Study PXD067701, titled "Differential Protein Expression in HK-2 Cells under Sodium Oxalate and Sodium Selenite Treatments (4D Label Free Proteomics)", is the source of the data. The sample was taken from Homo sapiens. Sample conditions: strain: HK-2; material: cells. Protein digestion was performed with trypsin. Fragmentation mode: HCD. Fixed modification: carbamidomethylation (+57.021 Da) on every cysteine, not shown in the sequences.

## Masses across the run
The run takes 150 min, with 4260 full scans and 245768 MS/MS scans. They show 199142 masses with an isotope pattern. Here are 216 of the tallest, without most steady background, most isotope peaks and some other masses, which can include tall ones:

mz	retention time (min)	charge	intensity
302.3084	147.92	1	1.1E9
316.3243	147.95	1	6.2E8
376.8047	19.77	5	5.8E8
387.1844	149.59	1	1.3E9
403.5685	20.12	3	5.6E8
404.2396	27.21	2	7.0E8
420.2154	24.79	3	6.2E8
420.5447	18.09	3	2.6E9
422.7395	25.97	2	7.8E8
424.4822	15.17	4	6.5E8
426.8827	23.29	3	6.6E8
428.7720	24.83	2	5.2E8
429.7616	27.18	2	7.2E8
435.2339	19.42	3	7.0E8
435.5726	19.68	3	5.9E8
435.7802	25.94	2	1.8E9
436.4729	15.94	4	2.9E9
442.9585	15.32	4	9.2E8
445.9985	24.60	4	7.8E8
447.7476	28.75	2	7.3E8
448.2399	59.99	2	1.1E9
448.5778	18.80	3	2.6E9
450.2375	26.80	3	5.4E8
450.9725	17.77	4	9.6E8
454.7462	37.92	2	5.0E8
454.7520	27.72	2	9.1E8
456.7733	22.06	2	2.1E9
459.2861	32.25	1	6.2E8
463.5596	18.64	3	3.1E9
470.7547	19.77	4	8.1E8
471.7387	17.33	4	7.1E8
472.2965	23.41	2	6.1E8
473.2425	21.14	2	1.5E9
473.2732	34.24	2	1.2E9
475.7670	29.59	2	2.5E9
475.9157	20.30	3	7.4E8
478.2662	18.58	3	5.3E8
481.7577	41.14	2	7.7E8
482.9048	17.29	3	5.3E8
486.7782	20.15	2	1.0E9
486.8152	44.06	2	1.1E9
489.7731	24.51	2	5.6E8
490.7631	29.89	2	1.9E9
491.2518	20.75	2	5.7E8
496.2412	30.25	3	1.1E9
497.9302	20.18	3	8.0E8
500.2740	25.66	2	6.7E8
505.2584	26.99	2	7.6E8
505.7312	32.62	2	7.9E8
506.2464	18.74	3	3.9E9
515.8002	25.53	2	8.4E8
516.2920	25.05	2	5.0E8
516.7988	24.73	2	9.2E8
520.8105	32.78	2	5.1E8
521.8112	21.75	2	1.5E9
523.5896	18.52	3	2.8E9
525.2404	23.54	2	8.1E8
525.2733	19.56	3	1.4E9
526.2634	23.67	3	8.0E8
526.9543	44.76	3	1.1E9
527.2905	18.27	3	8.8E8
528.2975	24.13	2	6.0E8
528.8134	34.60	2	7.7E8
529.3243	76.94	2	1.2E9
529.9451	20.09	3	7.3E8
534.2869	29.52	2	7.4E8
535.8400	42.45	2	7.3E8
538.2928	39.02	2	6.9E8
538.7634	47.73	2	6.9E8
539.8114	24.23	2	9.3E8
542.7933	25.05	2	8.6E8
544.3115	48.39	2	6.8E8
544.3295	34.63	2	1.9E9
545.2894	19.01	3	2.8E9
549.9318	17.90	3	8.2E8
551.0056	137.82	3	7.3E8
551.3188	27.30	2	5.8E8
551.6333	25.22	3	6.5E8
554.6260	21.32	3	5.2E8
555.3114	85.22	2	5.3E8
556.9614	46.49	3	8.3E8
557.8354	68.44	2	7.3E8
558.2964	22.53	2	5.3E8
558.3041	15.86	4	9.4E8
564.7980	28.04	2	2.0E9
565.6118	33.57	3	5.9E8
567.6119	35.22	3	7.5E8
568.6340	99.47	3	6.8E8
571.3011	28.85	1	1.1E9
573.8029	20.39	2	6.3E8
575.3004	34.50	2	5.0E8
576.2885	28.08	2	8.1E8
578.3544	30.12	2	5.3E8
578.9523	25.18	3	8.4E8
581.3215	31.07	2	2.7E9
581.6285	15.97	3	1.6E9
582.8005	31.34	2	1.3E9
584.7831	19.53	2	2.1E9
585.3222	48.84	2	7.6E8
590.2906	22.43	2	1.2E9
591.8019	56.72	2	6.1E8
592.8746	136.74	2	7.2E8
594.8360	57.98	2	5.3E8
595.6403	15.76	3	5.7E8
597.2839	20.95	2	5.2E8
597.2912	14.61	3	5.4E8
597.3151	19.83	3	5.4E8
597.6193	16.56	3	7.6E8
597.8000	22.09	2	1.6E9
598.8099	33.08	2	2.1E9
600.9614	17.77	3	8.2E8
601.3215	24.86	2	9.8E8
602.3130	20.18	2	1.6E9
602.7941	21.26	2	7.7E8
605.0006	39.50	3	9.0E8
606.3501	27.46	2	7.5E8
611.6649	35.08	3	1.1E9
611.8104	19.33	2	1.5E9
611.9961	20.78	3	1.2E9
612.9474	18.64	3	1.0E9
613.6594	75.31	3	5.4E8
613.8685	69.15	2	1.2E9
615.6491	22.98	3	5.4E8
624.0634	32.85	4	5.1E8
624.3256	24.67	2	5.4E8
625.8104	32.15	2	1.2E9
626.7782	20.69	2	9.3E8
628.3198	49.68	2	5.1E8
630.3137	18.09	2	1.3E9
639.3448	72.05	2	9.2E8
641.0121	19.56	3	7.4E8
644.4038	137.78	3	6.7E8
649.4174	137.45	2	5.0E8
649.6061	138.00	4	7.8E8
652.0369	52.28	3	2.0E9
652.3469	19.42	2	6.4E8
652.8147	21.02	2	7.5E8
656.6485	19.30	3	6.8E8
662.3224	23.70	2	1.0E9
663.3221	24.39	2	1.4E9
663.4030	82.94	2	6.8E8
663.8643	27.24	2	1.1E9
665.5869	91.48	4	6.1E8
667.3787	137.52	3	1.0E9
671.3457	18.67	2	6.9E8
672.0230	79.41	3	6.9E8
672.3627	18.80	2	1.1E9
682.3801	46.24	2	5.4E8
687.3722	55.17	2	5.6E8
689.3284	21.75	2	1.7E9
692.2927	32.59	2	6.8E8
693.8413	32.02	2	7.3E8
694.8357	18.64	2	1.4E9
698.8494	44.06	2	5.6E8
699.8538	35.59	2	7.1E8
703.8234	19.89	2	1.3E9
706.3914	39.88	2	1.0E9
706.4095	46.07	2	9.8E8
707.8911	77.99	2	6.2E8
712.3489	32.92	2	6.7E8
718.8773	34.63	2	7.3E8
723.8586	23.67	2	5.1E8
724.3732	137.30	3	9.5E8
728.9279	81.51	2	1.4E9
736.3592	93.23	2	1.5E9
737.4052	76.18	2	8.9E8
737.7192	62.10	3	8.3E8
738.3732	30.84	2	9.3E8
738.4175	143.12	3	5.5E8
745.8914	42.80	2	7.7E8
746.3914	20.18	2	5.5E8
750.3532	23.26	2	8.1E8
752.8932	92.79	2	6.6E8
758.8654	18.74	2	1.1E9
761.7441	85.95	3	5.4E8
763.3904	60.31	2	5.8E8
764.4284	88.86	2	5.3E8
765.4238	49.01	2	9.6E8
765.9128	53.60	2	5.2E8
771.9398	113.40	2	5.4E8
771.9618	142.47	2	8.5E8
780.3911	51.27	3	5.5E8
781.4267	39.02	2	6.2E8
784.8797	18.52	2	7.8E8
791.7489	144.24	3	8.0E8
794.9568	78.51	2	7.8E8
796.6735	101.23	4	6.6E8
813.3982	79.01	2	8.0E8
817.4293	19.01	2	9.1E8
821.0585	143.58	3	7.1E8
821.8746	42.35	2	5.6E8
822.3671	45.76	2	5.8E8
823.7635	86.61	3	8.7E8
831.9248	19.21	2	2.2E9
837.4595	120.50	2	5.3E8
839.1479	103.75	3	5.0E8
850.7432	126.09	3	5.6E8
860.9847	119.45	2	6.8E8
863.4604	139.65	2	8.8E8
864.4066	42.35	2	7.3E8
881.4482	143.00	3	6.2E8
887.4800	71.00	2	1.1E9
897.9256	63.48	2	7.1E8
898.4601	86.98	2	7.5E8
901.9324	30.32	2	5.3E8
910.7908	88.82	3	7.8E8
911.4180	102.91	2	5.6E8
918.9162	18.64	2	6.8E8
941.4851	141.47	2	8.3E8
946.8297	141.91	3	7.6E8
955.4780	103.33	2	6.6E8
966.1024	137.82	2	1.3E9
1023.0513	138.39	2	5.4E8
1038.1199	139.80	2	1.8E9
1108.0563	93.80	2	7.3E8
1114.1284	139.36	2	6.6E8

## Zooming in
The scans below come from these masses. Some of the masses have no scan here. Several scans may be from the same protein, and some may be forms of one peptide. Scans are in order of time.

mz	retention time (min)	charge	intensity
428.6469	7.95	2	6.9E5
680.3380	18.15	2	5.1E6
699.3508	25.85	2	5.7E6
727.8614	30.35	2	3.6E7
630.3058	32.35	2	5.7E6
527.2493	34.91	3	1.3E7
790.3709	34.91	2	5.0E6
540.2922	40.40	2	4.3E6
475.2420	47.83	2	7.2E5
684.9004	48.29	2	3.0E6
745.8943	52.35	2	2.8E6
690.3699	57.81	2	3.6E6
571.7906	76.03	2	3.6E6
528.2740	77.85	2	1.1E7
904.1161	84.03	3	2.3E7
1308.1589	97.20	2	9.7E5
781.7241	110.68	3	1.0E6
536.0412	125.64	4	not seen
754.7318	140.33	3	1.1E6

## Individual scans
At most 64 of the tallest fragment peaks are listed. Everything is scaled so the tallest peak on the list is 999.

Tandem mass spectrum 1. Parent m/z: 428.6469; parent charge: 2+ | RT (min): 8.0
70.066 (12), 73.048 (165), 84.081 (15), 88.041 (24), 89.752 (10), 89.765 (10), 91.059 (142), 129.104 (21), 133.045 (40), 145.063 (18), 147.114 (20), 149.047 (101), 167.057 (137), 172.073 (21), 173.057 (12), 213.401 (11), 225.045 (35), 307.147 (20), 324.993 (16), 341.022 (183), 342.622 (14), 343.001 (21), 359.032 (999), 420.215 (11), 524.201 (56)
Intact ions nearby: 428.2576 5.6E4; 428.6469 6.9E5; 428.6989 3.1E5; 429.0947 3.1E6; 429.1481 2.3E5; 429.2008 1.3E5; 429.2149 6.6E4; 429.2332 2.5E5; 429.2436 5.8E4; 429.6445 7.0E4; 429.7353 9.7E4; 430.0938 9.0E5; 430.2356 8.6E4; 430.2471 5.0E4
What each peak is: 147.114 (y1 +K); 307.147 (y2 +C); 524.201 (y4 +GC); 342.622 (y5 2+ +C); 173.057 (b2 +DG); 129.104 (y1-H2O); 88.041 (a1); 145.063 (a2); 84.081 (immonium K-NH3); 133.045 (immonium C(cam))
Call: DGCGCCK, probability 90%
Source protein: CCN family member 1 (CCN1, O00622) (or a close relative)

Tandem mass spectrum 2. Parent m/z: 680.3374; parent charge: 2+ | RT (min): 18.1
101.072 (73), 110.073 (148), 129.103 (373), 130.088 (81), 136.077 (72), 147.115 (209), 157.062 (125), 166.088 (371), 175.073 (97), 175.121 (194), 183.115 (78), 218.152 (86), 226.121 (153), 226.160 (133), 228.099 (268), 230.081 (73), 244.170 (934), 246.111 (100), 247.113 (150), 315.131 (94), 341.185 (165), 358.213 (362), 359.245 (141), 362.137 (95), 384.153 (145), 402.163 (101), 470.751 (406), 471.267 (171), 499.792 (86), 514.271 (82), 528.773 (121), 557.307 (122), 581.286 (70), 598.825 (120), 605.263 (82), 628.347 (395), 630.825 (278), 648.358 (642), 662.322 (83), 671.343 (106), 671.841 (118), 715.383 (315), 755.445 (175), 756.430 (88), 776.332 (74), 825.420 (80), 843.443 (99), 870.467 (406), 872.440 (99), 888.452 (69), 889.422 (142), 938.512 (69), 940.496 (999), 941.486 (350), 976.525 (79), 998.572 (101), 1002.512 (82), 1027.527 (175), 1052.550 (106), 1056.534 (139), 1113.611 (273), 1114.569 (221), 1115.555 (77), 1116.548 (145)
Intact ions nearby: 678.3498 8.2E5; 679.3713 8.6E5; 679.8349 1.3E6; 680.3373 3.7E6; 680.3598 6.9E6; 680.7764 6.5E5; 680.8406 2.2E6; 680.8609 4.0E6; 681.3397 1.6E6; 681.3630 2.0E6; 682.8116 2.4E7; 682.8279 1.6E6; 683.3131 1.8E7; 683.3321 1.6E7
What each peak is: 175.121 (y1 +R); 359.245 (y3 +AL); 628.347 (y6 +PGD); 715.383 (y7 +S); 843.443 (y8 +Q); 940.496 (y9 +P); 470.751 (y9 2+); 1027.527 (y10 +S); 514.271 (y10 2+); 1114.569 (y11 +S); 175.073 (b2 +SS); 246.111 (b3 +A); 157.062 (b2-H2O); 228.099 (b3-H2O); 315.131 (b4-H2O); 402.163 (b5-H2O); 101.072 (immonium Q)
Call: SSASSPQSPGDALR, probability 99%
Source protein: Zinc finger RNA-binding protein (ZFR, Q96KR1)

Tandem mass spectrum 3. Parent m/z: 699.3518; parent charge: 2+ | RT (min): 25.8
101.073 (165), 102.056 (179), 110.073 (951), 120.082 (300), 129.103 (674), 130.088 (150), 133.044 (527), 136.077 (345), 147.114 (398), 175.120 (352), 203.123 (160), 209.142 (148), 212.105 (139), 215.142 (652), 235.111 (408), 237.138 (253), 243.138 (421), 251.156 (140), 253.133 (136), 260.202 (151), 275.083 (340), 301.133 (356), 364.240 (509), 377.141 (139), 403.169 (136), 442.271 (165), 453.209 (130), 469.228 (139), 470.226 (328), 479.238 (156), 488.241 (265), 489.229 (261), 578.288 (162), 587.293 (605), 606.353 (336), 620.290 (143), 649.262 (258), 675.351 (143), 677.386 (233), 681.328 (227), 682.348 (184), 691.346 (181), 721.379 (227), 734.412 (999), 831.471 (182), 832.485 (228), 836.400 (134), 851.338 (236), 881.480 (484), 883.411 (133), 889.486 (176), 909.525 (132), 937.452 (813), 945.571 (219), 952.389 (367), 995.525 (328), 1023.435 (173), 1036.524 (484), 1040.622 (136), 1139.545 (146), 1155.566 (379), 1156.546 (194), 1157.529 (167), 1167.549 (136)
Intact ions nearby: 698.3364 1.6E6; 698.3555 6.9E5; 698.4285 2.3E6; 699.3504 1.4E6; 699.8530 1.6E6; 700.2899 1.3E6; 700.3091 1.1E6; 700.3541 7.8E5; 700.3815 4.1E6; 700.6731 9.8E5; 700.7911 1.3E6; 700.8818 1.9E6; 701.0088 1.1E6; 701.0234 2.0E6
What each peak is: 147.114 (y1 +K); 260.202 (y2 +L); 606.353 (y6); 677.386 (y7 +A); 734.412 (y8 +G); 881.480 (y9 +F); 995.525 (y10 +N); 1155.566 (y11 +C); 578.288 (y11 2+); 243.138 (b2 +LE); 403.169 (b3 +C); 129.103 (y1-H2O); 130.088 (y1-NH3); 215.142 (a2); 102.056 (immonium E); 120.082 (immonium F); 133.044 (immonium C(cam))
Call: LECNFGASSTALK, probability 99%
Source protein: CCN family member 1 (CCN1, O00622)

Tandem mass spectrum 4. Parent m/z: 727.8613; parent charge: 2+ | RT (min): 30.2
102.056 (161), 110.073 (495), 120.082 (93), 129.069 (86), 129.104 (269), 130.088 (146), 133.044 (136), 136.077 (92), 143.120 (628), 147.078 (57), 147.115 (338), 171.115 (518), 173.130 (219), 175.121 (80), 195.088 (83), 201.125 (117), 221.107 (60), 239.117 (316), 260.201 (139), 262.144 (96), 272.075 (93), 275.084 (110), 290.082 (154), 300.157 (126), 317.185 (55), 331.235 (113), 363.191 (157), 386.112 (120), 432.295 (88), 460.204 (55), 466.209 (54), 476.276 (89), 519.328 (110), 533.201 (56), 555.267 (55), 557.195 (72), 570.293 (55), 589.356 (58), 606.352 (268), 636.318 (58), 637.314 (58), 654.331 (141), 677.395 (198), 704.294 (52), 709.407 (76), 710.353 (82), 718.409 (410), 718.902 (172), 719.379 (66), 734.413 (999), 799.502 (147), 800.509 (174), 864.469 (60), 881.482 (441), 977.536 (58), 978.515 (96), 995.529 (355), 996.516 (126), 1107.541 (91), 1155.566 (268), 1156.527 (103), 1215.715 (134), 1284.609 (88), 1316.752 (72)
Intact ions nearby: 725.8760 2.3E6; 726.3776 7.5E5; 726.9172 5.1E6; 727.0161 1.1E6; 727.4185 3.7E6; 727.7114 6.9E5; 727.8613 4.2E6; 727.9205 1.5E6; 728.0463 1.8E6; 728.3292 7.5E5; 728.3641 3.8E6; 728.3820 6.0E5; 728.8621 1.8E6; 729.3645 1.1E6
Compared with scan 3, the neutral mass is about 57.02 Da heavier. Recurring here: scan 3's y1, y2, y6, y7, y8, y9, y10 and y11. Shifted by that mass: scan 3's b2 to 300.157 (b3 here).
What each peak is: 147.115 (y1 +K); 260.201 (y2 +L); 331.235 (y3 +A); 432.295 (y4 +T); 519.328 (y5 +S); 606.352 (y6 +S); 677.395 (y7 +A); 734.413 (y8 +G); 881.482 (y9 +F); 995.529 (y10 +N); 1155.566 (y11 +C); 1284.609 (y12 +E); 171.115 (b2 +GL); 300.157 (b3 +E); 129.104 (y1-H2O); 130.088 (y1-NH3); 864.469 (y9-NH3); 978.515 (y10-NH3); 143.120 (a2); 129.069 (internal-GA); 272.075 (internal-EC-H2O); 275.084 (internal-CN); 290.082 (internal-EC); 102.056 (immonium E); 120.082 (immonium F); 133.044 (immonium C(cam))
Call: GLECNFGASSTALK, probability 99%
Source protein: CCN family member 1 (CCN1, O00622)

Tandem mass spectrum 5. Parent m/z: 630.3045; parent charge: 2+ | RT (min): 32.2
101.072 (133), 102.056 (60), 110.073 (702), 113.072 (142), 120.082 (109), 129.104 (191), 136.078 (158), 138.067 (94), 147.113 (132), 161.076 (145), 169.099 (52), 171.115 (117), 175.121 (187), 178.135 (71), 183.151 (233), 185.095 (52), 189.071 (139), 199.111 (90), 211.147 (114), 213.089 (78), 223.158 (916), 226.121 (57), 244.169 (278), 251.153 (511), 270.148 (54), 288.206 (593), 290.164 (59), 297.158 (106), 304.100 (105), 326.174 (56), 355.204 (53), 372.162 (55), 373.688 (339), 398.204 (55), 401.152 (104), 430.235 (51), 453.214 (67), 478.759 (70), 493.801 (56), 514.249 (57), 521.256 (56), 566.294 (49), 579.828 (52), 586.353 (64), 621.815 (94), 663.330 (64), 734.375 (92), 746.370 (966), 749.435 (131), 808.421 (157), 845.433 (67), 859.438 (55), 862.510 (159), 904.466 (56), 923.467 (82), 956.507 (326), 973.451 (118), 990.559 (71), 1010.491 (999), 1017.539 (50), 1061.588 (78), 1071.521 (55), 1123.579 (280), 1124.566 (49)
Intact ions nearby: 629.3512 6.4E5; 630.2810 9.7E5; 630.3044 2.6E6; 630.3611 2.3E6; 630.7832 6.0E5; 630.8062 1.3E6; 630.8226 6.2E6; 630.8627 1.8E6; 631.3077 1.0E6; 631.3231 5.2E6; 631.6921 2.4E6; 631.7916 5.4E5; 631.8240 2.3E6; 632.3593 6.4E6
What each peak is: 175.121 (y1 +R); 521.256 (y4 +MSQ); 746.370 (y6 +PQ); 373.688 (y6 2+); 430.235 (y7 2+ +L); 956.507 (y8 +P); 478.759 (y8 2+); 189.071 (b2 +GM); 304.100 (b3 +D); 401.152 (b4 +P); 161.076 (a2); 326.174 (internal-DPL); 101.072 (immonium Q)
Call: GMDPLPQMSQR, probability 99%
Source protein: Zinc finger RNA-binding protein (ZFR, Q96KR1)

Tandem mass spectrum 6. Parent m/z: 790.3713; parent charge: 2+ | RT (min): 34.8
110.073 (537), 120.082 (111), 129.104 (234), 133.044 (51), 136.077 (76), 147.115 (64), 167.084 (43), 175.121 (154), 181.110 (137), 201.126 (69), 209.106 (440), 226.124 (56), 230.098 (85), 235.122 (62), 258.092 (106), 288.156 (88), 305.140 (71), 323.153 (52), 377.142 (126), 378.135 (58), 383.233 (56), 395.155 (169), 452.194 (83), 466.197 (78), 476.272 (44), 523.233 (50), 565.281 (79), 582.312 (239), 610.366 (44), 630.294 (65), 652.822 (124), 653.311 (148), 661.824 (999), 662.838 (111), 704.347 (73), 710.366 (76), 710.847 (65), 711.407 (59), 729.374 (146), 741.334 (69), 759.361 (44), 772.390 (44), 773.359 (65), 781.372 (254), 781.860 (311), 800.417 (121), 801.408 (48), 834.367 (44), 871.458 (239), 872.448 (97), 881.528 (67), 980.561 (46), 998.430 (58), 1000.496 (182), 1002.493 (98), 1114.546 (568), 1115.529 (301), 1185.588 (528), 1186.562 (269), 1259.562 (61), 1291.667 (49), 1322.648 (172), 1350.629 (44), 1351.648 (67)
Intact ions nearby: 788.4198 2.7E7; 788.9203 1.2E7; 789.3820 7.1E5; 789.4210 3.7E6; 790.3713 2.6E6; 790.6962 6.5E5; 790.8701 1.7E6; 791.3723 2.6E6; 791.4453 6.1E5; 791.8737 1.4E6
What each peak is: 175.121 (y1 +R); 582.312 (y4 +PFY); 729.374 (y5 +F); 800.417 (y6 +A); 871.458 (y7 +A); 1000.496 (y8 +E); 1114.546 (y9 +N); 1185.588 (y10 +A); 1322.648 (y11 +H); 661.824 (y11 2+); 258.092 (b2 +CP); 395.155 (b3 +H); 466.197 (b4 +A); 998.430 (b9); 565.281 (y4-NH3); 652.822 (y11-H2O 2+); 653.311 (y11-NH3 2+); 377.142 (b3-H2O); 133.044 (a1); 230.098 (a2); 781.372 (precursor-H2O 2+); 781.860 (precursor-NH3 2+); 181.110 (internal-HA-CO); 209.106 (internal-HA); 235.122 (internal-PH); 323.153 (internal-HAN); 452.194 (internal-HANE); 110.073 (immonium H); 120.082 (immonium F); 136.077 (immonium Y)
Call: CPHANEAAFPFYR, probability 99%
Source protein: CCN family member 1 (CCN1, O00622)

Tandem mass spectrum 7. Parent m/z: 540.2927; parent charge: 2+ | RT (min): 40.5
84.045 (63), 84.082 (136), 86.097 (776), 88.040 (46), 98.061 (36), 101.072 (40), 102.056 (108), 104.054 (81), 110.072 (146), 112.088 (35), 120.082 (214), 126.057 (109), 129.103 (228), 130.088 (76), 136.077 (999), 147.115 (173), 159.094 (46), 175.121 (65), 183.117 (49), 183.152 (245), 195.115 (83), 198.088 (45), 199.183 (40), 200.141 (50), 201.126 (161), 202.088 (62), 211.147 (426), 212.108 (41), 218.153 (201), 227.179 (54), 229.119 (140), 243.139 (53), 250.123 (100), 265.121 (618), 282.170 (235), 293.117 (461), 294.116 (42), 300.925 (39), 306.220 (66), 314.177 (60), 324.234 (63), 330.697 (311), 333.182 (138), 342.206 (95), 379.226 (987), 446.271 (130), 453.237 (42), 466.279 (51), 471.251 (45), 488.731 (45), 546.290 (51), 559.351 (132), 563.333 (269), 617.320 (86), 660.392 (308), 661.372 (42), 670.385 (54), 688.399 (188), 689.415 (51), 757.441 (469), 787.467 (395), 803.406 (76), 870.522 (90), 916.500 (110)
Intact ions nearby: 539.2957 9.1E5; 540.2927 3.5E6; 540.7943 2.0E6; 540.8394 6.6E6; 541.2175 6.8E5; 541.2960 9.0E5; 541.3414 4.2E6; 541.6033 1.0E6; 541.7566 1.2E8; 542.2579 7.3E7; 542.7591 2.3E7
What each peak is: 147.115 (y1 +K); 218.153 (y2 +A); 333.182 (y3 +D); 446.271 (y4 +L); 559.351 (y5 +I); 688.399 (y6 +E); 787.467 (y7 +V); 916.500 (y8 +E); 293.117 (b2 +YE); 129.103 (y1-H2O); 130.088 (y1-NH3); 200.141 (y2-H2O); 201.126 (y2-NH3); 670.385 (y6-H2O); 265.121 (a2); 199.183 (internal-IL-CO); 227.179 (internal-IL); 243.139 (internal-EI); 342.206 (internal-VEI); 471.251 (internal-EVEI); 84.045 (immonium E-H2O); 84.082 (immonium K-NH3); 86.097 (immonium L/I); 88.040 (immonium D); 102.056 (immonium E); 136.077 (immonium Y)
Call: YEVEILDAK, probability 99%
Source protein: Very-long-chain enoyl-CoA reductase (TECR, Q9NZ01)

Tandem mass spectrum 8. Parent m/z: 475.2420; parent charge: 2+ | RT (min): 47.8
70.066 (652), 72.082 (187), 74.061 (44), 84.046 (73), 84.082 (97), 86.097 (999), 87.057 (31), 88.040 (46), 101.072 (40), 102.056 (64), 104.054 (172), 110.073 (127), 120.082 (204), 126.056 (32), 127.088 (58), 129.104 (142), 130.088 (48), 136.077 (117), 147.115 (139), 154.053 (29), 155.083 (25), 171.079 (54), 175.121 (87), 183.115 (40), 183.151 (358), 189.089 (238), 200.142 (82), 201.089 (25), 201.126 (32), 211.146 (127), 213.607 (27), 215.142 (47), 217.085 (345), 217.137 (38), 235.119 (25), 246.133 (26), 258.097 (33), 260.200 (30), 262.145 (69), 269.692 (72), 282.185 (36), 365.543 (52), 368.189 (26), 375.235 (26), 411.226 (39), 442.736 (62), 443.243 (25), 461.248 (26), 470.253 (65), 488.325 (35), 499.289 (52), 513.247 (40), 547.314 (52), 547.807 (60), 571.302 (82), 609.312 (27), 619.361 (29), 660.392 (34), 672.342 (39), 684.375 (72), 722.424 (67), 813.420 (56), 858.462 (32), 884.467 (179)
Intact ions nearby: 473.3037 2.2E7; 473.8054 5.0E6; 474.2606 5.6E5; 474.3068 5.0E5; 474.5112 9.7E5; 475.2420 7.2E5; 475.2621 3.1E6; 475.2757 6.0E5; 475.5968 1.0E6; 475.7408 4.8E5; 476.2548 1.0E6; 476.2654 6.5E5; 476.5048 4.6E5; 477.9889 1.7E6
What each peak is: no assignments
Call: no reliable match

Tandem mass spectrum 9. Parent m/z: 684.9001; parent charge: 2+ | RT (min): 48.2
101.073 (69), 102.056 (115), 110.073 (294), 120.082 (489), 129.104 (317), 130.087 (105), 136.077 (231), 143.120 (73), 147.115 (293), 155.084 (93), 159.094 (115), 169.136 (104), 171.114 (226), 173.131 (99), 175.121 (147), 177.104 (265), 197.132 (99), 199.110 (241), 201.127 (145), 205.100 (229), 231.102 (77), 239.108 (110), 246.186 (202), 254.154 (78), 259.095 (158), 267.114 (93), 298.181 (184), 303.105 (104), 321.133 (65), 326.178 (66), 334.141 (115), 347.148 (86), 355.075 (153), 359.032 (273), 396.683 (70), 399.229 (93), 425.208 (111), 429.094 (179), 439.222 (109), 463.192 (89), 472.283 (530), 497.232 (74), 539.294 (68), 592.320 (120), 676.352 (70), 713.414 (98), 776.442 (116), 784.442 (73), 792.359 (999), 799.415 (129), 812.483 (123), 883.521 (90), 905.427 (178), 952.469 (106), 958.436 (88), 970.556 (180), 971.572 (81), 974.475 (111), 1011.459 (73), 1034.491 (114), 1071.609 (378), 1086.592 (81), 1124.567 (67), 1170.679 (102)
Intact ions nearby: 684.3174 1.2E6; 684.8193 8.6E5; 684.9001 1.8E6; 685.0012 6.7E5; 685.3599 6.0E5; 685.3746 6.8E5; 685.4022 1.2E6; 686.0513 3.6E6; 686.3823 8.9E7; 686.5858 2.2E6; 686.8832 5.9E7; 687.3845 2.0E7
What each peak is: 147.115 (y1 +K); 246.186 (y2 +V); 472.283 (y4 +PE); 713.414 (y6 +QI); 812.483 (y7 +V); 883.521 (y8 +A); 970.556 (y9 +S); 1071.609 (y10 +T); 1170.679 (y11 +V); 199.110 (b2 +TP); 298.181 (b3 +V); 399.229 (b4 +T); 784.442 (b8); 129.104 (y1-H2O); 130.087 (y1-NH3); 539.294 (b6-H2O); 171.114 (a2); 101.073 (immonium Q); 102.056 (immonium E)
Call: TPVTSAVQIPEVK, probability 99%
Source protein: Zinc finger RNA-binding protein (ZFR, Q96KR1)

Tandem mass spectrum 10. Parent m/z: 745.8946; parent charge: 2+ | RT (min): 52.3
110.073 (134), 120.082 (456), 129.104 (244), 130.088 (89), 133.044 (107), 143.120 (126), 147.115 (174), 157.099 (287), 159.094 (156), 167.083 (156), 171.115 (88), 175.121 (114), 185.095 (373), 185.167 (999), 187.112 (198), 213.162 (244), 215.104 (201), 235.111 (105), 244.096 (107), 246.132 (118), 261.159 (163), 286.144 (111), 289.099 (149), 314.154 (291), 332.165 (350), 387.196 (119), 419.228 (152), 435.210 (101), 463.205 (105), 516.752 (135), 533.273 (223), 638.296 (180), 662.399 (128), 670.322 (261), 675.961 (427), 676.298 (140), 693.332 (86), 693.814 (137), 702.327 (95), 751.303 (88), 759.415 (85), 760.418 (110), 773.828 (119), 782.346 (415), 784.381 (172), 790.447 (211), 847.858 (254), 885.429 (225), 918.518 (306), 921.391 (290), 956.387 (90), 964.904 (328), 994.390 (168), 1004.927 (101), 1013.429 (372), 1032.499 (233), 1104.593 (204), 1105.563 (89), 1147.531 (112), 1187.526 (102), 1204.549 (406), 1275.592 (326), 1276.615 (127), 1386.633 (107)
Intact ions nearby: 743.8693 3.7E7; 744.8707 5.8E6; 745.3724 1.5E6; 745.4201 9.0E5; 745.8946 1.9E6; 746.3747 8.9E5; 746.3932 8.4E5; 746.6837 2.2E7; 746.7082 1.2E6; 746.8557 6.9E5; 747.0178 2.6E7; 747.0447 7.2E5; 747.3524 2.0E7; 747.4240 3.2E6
What each peak is: 175.121 (y1 +R); 662.399 (y6); 790.447 (y7 +Q); 918.518 (y8 +Q); 1104.593 (y9 +W); 215.104 (b2 +DV); 286.144 (b3 +A); 387.196 (b4 +T); 187.112 (a2); 159.094 (immonium W)
Call: DVATWQQSSLSLR, probability 90%
Source protein: Nucleolar protein 14 (NOP14, P78316)

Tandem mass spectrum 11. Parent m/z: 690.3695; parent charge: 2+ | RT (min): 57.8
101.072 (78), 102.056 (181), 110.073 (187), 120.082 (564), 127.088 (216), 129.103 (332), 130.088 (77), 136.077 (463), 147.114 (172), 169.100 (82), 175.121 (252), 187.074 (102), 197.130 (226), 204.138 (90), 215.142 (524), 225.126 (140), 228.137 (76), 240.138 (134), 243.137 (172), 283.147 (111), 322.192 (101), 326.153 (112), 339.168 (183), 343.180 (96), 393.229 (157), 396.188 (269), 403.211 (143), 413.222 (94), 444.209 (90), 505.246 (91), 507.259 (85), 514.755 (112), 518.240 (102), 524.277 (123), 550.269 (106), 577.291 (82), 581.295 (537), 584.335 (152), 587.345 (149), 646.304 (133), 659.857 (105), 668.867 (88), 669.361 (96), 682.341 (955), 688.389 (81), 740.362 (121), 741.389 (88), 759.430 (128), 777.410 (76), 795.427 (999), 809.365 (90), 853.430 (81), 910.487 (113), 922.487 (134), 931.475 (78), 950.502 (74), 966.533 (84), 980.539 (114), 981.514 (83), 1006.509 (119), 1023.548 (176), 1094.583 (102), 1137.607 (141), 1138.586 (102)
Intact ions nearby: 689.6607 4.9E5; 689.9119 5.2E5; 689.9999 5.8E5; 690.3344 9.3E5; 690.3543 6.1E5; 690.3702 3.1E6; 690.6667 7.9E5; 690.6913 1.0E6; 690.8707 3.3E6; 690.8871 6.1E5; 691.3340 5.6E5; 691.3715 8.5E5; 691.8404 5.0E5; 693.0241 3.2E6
What each peak is: no assignments
Call: no reliable match

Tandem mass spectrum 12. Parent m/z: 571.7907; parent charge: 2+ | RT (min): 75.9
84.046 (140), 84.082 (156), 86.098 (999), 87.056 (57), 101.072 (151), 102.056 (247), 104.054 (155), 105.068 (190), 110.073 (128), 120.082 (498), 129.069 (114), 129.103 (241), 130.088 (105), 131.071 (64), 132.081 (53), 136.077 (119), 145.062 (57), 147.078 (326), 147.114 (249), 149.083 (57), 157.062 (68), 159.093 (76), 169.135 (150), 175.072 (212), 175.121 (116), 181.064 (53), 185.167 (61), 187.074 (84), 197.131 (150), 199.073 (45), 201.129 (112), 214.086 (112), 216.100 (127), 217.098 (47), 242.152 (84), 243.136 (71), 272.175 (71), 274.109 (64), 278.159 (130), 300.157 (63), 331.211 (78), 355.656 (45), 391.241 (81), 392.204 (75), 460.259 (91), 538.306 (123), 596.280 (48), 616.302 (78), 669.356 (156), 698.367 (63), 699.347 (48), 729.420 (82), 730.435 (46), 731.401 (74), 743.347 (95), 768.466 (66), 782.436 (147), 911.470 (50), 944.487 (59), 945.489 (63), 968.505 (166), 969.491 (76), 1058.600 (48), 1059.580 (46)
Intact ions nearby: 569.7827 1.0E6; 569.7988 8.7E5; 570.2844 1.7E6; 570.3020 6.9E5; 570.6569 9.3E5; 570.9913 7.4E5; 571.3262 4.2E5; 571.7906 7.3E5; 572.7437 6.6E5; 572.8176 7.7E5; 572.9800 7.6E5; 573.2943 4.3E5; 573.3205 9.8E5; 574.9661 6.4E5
What each peak is: 147.114 (y1 +K); 278.159 (y2 +M); 391.241 (y3 +L); 538.306 (y4 +F); 669.356 (y5 +M); 782.436 (y6 +L); 911.470 (y7 +E); 968.505 (y8 +G); 175.072 (b2 +SS); 129.103 (y1-H2O); 130.088 (y1-NH3); 157.062 (b2-H2O); 214.086 (b3-H2O); 147.078 (a2); 145.062 (internal-SG); 187.074 (internal-GE); 243.136 (internal-EL); 300.157 (internal-GEL); 392.204 (internal-LMF); 84.046 (immonium E-H2O); 84.082 (immonium K-NH3); 86.098 (immonium L/I); 102.056 (immonium E); 104.054 (immonium M); 120.082 (immonium F)
Call: SSGELMFLMK, probability 99%
Source protein: Chromobox protein homolog 3 (CBX3, Q13185) (or a close relative)

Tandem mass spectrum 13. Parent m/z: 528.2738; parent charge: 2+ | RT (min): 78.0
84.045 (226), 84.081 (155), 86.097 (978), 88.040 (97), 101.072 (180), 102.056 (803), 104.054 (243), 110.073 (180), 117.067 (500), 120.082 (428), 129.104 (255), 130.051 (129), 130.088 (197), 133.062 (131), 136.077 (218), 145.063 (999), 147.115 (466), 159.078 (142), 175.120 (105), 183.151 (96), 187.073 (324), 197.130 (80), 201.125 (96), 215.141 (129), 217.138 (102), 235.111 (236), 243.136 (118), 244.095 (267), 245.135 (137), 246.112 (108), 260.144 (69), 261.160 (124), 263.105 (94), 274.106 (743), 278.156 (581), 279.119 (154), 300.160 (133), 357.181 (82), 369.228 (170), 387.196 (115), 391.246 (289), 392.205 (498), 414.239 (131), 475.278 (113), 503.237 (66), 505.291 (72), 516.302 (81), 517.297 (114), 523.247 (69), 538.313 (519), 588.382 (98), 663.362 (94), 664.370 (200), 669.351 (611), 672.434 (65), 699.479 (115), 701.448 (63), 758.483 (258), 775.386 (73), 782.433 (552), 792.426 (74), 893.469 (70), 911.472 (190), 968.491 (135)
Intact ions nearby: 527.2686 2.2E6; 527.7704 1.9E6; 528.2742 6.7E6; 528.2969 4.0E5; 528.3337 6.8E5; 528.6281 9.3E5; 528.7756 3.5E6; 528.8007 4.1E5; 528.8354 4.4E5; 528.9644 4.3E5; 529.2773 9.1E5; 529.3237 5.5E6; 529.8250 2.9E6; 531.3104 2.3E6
Against scan 12, this peptide measures about 87.03 Da lighter. Shared peaks include scan 12's y1, y2, y3, y4, y5, y6, y7 and y8.
What each peak is: 147.115 (y1 +K); 278.156 (y2 +M); 391.246 (y3 +L); 538.313 (y4 +F); 669.351 (y5 +M); 782.433 (y6 +L); 911.472 (y7 +E); 968.491 (y8 +G); 145.063 (b2 +SG); 274.106 (b3 +E); 387.196 (b4 +L); 129.104 (y1-H2O); 130.088 (y1-NH3); 260.144 (y2-H2O); 893.469 (y7-H2O); 117.067 (a2); 246.112 (a3); 159.078 (internal-GE-CO); 187.073 (internal-GE); 215.141 (internal-EL-CO); 217.138 (internal-LM-CO); 243.136 (internal-EL); 245.135 (internal-LM); 261.160 (internal-FL); 279.119 (internal-MF); 300.160 (internal-GEL); 392.205 (internal-LMF); 505.291 (internal-LMFL); 523.247 (internal-MFLM); 84.045 (immonium E-H2O); 84.081 (immonium K-NH3); 86.097 (immonium L/I); 102.056 (immonium E); 104.054 (immonium M); 120.082 (immonium F)
Call: SGELMFLMK, probability 99%
Source protein: Chromobox protein homolog 3 (CBX3, Q13185) (or a close relative)

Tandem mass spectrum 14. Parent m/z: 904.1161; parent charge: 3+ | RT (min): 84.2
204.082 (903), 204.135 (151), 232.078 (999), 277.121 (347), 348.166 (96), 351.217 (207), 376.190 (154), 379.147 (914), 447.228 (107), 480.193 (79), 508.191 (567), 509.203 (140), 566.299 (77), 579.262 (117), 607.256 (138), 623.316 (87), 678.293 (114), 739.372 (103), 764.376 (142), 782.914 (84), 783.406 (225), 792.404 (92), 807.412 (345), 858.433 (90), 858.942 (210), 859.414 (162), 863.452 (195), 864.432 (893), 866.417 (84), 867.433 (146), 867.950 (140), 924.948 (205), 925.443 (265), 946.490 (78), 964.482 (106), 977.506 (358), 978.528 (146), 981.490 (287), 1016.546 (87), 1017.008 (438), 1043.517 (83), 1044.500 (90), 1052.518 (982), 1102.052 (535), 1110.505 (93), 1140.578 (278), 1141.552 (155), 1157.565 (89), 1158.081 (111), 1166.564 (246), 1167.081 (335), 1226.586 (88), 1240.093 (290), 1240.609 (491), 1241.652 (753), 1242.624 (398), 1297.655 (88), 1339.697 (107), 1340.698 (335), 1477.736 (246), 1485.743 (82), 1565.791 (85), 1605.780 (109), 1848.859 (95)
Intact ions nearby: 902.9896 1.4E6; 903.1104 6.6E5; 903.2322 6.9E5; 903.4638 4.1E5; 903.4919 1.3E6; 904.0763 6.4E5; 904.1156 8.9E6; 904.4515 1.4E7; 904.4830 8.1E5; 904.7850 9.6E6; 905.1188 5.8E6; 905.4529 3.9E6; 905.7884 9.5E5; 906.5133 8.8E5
What each peak is: 1848.859 (y17); 924.948 (y17 2+); 981.490 (y18 2+ +L); 1166.564 (y23 2+); 1240.093 (y24 2+ +F); 376.190 (b3 +VEF); 859.414 (b9); 1242.624 (b14); 1158.081 (y23-NH3 2+); 925.443 (y17 2+ 13C)
Call: VEFGGQAGLAAAGLRGRCQCHGHAAR with an M+3 precursor, probability 45%
Source protein: Netrin-5 (NTN5, Q8WTR8), if the peptide is right

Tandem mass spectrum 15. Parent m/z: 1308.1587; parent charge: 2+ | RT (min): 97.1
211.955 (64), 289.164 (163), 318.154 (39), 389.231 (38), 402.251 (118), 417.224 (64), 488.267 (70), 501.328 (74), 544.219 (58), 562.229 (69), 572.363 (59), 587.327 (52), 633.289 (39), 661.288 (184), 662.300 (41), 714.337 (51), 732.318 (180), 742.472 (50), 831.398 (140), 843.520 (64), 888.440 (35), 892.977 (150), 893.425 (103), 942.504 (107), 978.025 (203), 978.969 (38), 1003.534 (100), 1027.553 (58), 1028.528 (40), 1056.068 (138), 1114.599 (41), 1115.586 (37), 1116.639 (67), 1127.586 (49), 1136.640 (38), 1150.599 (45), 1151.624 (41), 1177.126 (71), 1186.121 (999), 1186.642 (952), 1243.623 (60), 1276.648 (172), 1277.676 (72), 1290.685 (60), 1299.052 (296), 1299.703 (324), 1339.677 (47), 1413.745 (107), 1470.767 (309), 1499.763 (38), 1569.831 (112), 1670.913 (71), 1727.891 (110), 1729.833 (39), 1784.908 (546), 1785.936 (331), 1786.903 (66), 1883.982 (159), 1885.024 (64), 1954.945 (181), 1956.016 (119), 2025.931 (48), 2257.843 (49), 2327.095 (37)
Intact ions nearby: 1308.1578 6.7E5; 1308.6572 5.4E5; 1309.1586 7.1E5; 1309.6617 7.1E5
What each peak is: 289.164 (y3 +GGR); 402.251 (y4 +I); 501.328 (y5 +V); 572.363 (y6 +A); 742.472 (y8 +GL); 843.520 (y9 +T); 1003.534 (y10 +C); 1116.639 (y11 +L); 1276.648 (y12 +C); 1413.745 (y13 +H); 1470.767 (y14 +G); 1569.831 (y15 +V); 1727.891 (y17 +GT); 1784.908 (y18 +G); 1883.982 (y19 +V); 942.504 (y19 2+); 978.025 (y20 2+ +A); 1027.553 (y21 2+ +V); 1056.068 (y22 2+ +G); 1186.121 (y24 2+ +PY); 1243.623 (y25 2+ +D); 562.229 (b5); 661.288 (b6 +V); 732.318 (b7 +A); 831.398 (b8 +V); 2327.095 (b23); 1177.126 (y24-H2O 2+); 544.219 (b5-H2O); 2025.931 (b20-H2O); 587.327 (internal-PYGVAV)
Call: EDPYGVAVGGTVGHCLCTGLAVIGGR, probability 99%
Source protein: Putative divalent cation/proton antiporter TMEM165 (TMEM165, Q9HC07)

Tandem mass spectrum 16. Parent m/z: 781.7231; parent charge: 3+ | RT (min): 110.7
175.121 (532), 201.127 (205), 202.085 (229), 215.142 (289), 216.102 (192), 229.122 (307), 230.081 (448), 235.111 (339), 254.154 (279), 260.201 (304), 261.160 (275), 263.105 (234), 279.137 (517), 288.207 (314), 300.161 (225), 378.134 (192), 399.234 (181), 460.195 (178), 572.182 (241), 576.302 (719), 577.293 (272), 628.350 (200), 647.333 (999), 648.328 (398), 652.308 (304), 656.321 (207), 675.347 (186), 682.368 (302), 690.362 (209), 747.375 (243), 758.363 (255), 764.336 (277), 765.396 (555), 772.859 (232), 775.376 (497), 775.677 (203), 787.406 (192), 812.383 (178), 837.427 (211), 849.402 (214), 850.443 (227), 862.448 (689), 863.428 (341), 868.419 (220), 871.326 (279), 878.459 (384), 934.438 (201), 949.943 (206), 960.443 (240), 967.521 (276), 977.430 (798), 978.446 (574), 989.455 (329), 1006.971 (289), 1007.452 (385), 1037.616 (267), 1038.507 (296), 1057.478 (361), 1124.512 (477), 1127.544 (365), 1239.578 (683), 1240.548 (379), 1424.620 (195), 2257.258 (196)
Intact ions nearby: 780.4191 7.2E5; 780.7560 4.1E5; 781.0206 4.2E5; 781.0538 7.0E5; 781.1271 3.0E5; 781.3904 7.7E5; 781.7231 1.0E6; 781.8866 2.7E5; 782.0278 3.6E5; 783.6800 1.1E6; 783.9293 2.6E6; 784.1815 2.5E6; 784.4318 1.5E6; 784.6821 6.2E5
What each peak is: 175.121 (y1 +R); 288.207 (y2 +L); 576.302 (y4 +CQ); 647.333 (y5 +A); 775.376 (y6 +Q); 977.430 (y8 +DS); 1124.512 (y9 +F); 1239.578 (y10 +D); 690.362 (b6); 399.234 (y3-NH3); 758.363 (y6-NH3); 960.443 (y8-NH3); 300.161 (internal-VEA); 378.134 (internal-DFD)
Call: TTLTLCVEAIDFDSQACQLR with an M+2 precursor, probability 85%
Source protein: Protein pelota homolog (PELO, Q9BRX2)

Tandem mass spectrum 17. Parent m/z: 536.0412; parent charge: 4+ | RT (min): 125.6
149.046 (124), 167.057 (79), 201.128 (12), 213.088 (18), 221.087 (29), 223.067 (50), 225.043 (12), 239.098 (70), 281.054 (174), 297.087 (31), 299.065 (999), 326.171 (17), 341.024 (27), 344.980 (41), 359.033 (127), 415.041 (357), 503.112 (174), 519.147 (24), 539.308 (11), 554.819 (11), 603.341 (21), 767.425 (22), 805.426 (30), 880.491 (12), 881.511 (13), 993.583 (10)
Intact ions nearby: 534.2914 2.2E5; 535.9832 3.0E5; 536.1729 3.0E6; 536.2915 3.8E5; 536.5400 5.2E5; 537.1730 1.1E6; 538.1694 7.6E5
What each peak is: 539.308 (y4); 767.425 (y6 +DI); 880.491 (y7 +L); 993.583 (y8 +L); 554.819 (y9 2+ +D); 603.341 (y10 2+ +P); 805.426 (b7)
Call: KFDVSIDMPDLLDINHLR, probability 90%
Source protein: Ubiquitin carboxyl-terminal hydrolase 13 (USP13, Q92995)

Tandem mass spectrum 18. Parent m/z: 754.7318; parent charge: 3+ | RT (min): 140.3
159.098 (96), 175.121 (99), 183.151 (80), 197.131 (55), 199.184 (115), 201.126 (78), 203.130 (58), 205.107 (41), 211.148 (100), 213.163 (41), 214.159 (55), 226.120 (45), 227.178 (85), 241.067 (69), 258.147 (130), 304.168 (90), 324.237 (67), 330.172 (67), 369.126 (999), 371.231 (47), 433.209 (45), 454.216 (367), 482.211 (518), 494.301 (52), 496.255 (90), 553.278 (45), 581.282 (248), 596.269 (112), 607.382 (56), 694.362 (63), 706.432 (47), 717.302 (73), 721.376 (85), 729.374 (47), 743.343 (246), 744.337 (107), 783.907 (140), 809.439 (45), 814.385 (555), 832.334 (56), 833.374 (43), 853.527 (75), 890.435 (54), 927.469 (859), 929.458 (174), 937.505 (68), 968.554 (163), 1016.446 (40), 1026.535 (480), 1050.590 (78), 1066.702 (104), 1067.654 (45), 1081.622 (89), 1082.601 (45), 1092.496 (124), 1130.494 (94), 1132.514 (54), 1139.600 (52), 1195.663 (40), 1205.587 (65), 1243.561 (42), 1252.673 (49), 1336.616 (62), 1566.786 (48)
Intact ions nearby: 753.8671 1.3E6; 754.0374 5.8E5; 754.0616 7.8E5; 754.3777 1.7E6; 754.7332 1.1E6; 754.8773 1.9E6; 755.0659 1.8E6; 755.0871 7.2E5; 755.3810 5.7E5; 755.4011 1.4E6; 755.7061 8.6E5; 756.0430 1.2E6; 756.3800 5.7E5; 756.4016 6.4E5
What each peak is: 1092.496 (y8); 1205.587 (y9 +I); 1336.616 (y10 +M); 833.374 (y13 2+ +SEL); 258.147 (b3 +TGV); 371.231 (b4 +L)
Call: TGVLILSELMIYCLEHNEK, probability 90%
Source protein: Tyrosine-protein phosphatase non-receptor type 14 (PTPN14, Q15678)

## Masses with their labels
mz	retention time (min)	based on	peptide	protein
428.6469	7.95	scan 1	DGCGCCK	CCN1 (or a close relative)
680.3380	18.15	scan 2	SSASSPQSPGDALR	ZFR
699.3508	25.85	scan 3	LECNFGASSTALK	CCN1
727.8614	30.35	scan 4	GLECNFGASSTALK	CCN1
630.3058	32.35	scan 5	GMDPLPQMSQR	ZFR
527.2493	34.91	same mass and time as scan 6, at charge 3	CPHANEAAFPFYR	CCN1
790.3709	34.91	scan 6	CPHANEAAFPFYR	CCN1
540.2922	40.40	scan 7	YEVEILDAK	TECR
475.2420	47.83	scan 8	unknown	-
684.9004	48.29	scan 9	TPVTSAVQIPEVK	ZFR
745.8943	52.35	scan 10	DVATWQQSSLSLR	NOP14
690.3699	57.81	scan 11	unknown	-
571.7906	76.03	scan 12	SSGELMFLMK	CBX3 (or a close relative)
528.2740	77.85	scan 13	SGELMFLMK	CBX3 (or a close relative)
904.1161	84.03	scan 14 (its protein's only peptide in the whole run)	VEFGGQAGLAAAGLRGRCQCHGHAAR with an M+3 precursor (only a guess)	NTN5, if the peptide is right (rests on one peptide)
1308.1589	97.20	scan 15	EDPYGVAVGGTVGHCLCTGLAVIGGR	TMEM165
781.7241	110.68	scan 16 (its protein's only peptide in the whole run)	TTLTLCVEAIDFDSQACQLR with an M+2 precursor	PELO (rests on one peptide)
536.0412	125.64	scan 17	KFDVSIDMPDLLDINHLR	USP13
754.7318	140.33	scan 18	TGVLILSELMIYCLEHNEK	PTPN14

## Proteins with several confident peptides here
- Scans 1, 3, 4 and 6: 4 peptides of CCN family member 1 (CCN1, O00622). These scans cover residues 48-54, 75-88 and 359-371 of its 381 residues. 1 of the peptides could also come from a close relative.
- Scans 2, 5 and 9: 3 peptides of Zinc finger RNA-binding protein (ZFR, Q96KR1). These scans cover residues 529-541, 956-969 and 1031-1041 of its 1074 residues.
- Scans 12 and 13: 2 peptides of Chromobox protein homolog 3 (CBX3, Q13185). These scans cover residues 132-141 of its 183 residues. Each could also come from a close relative.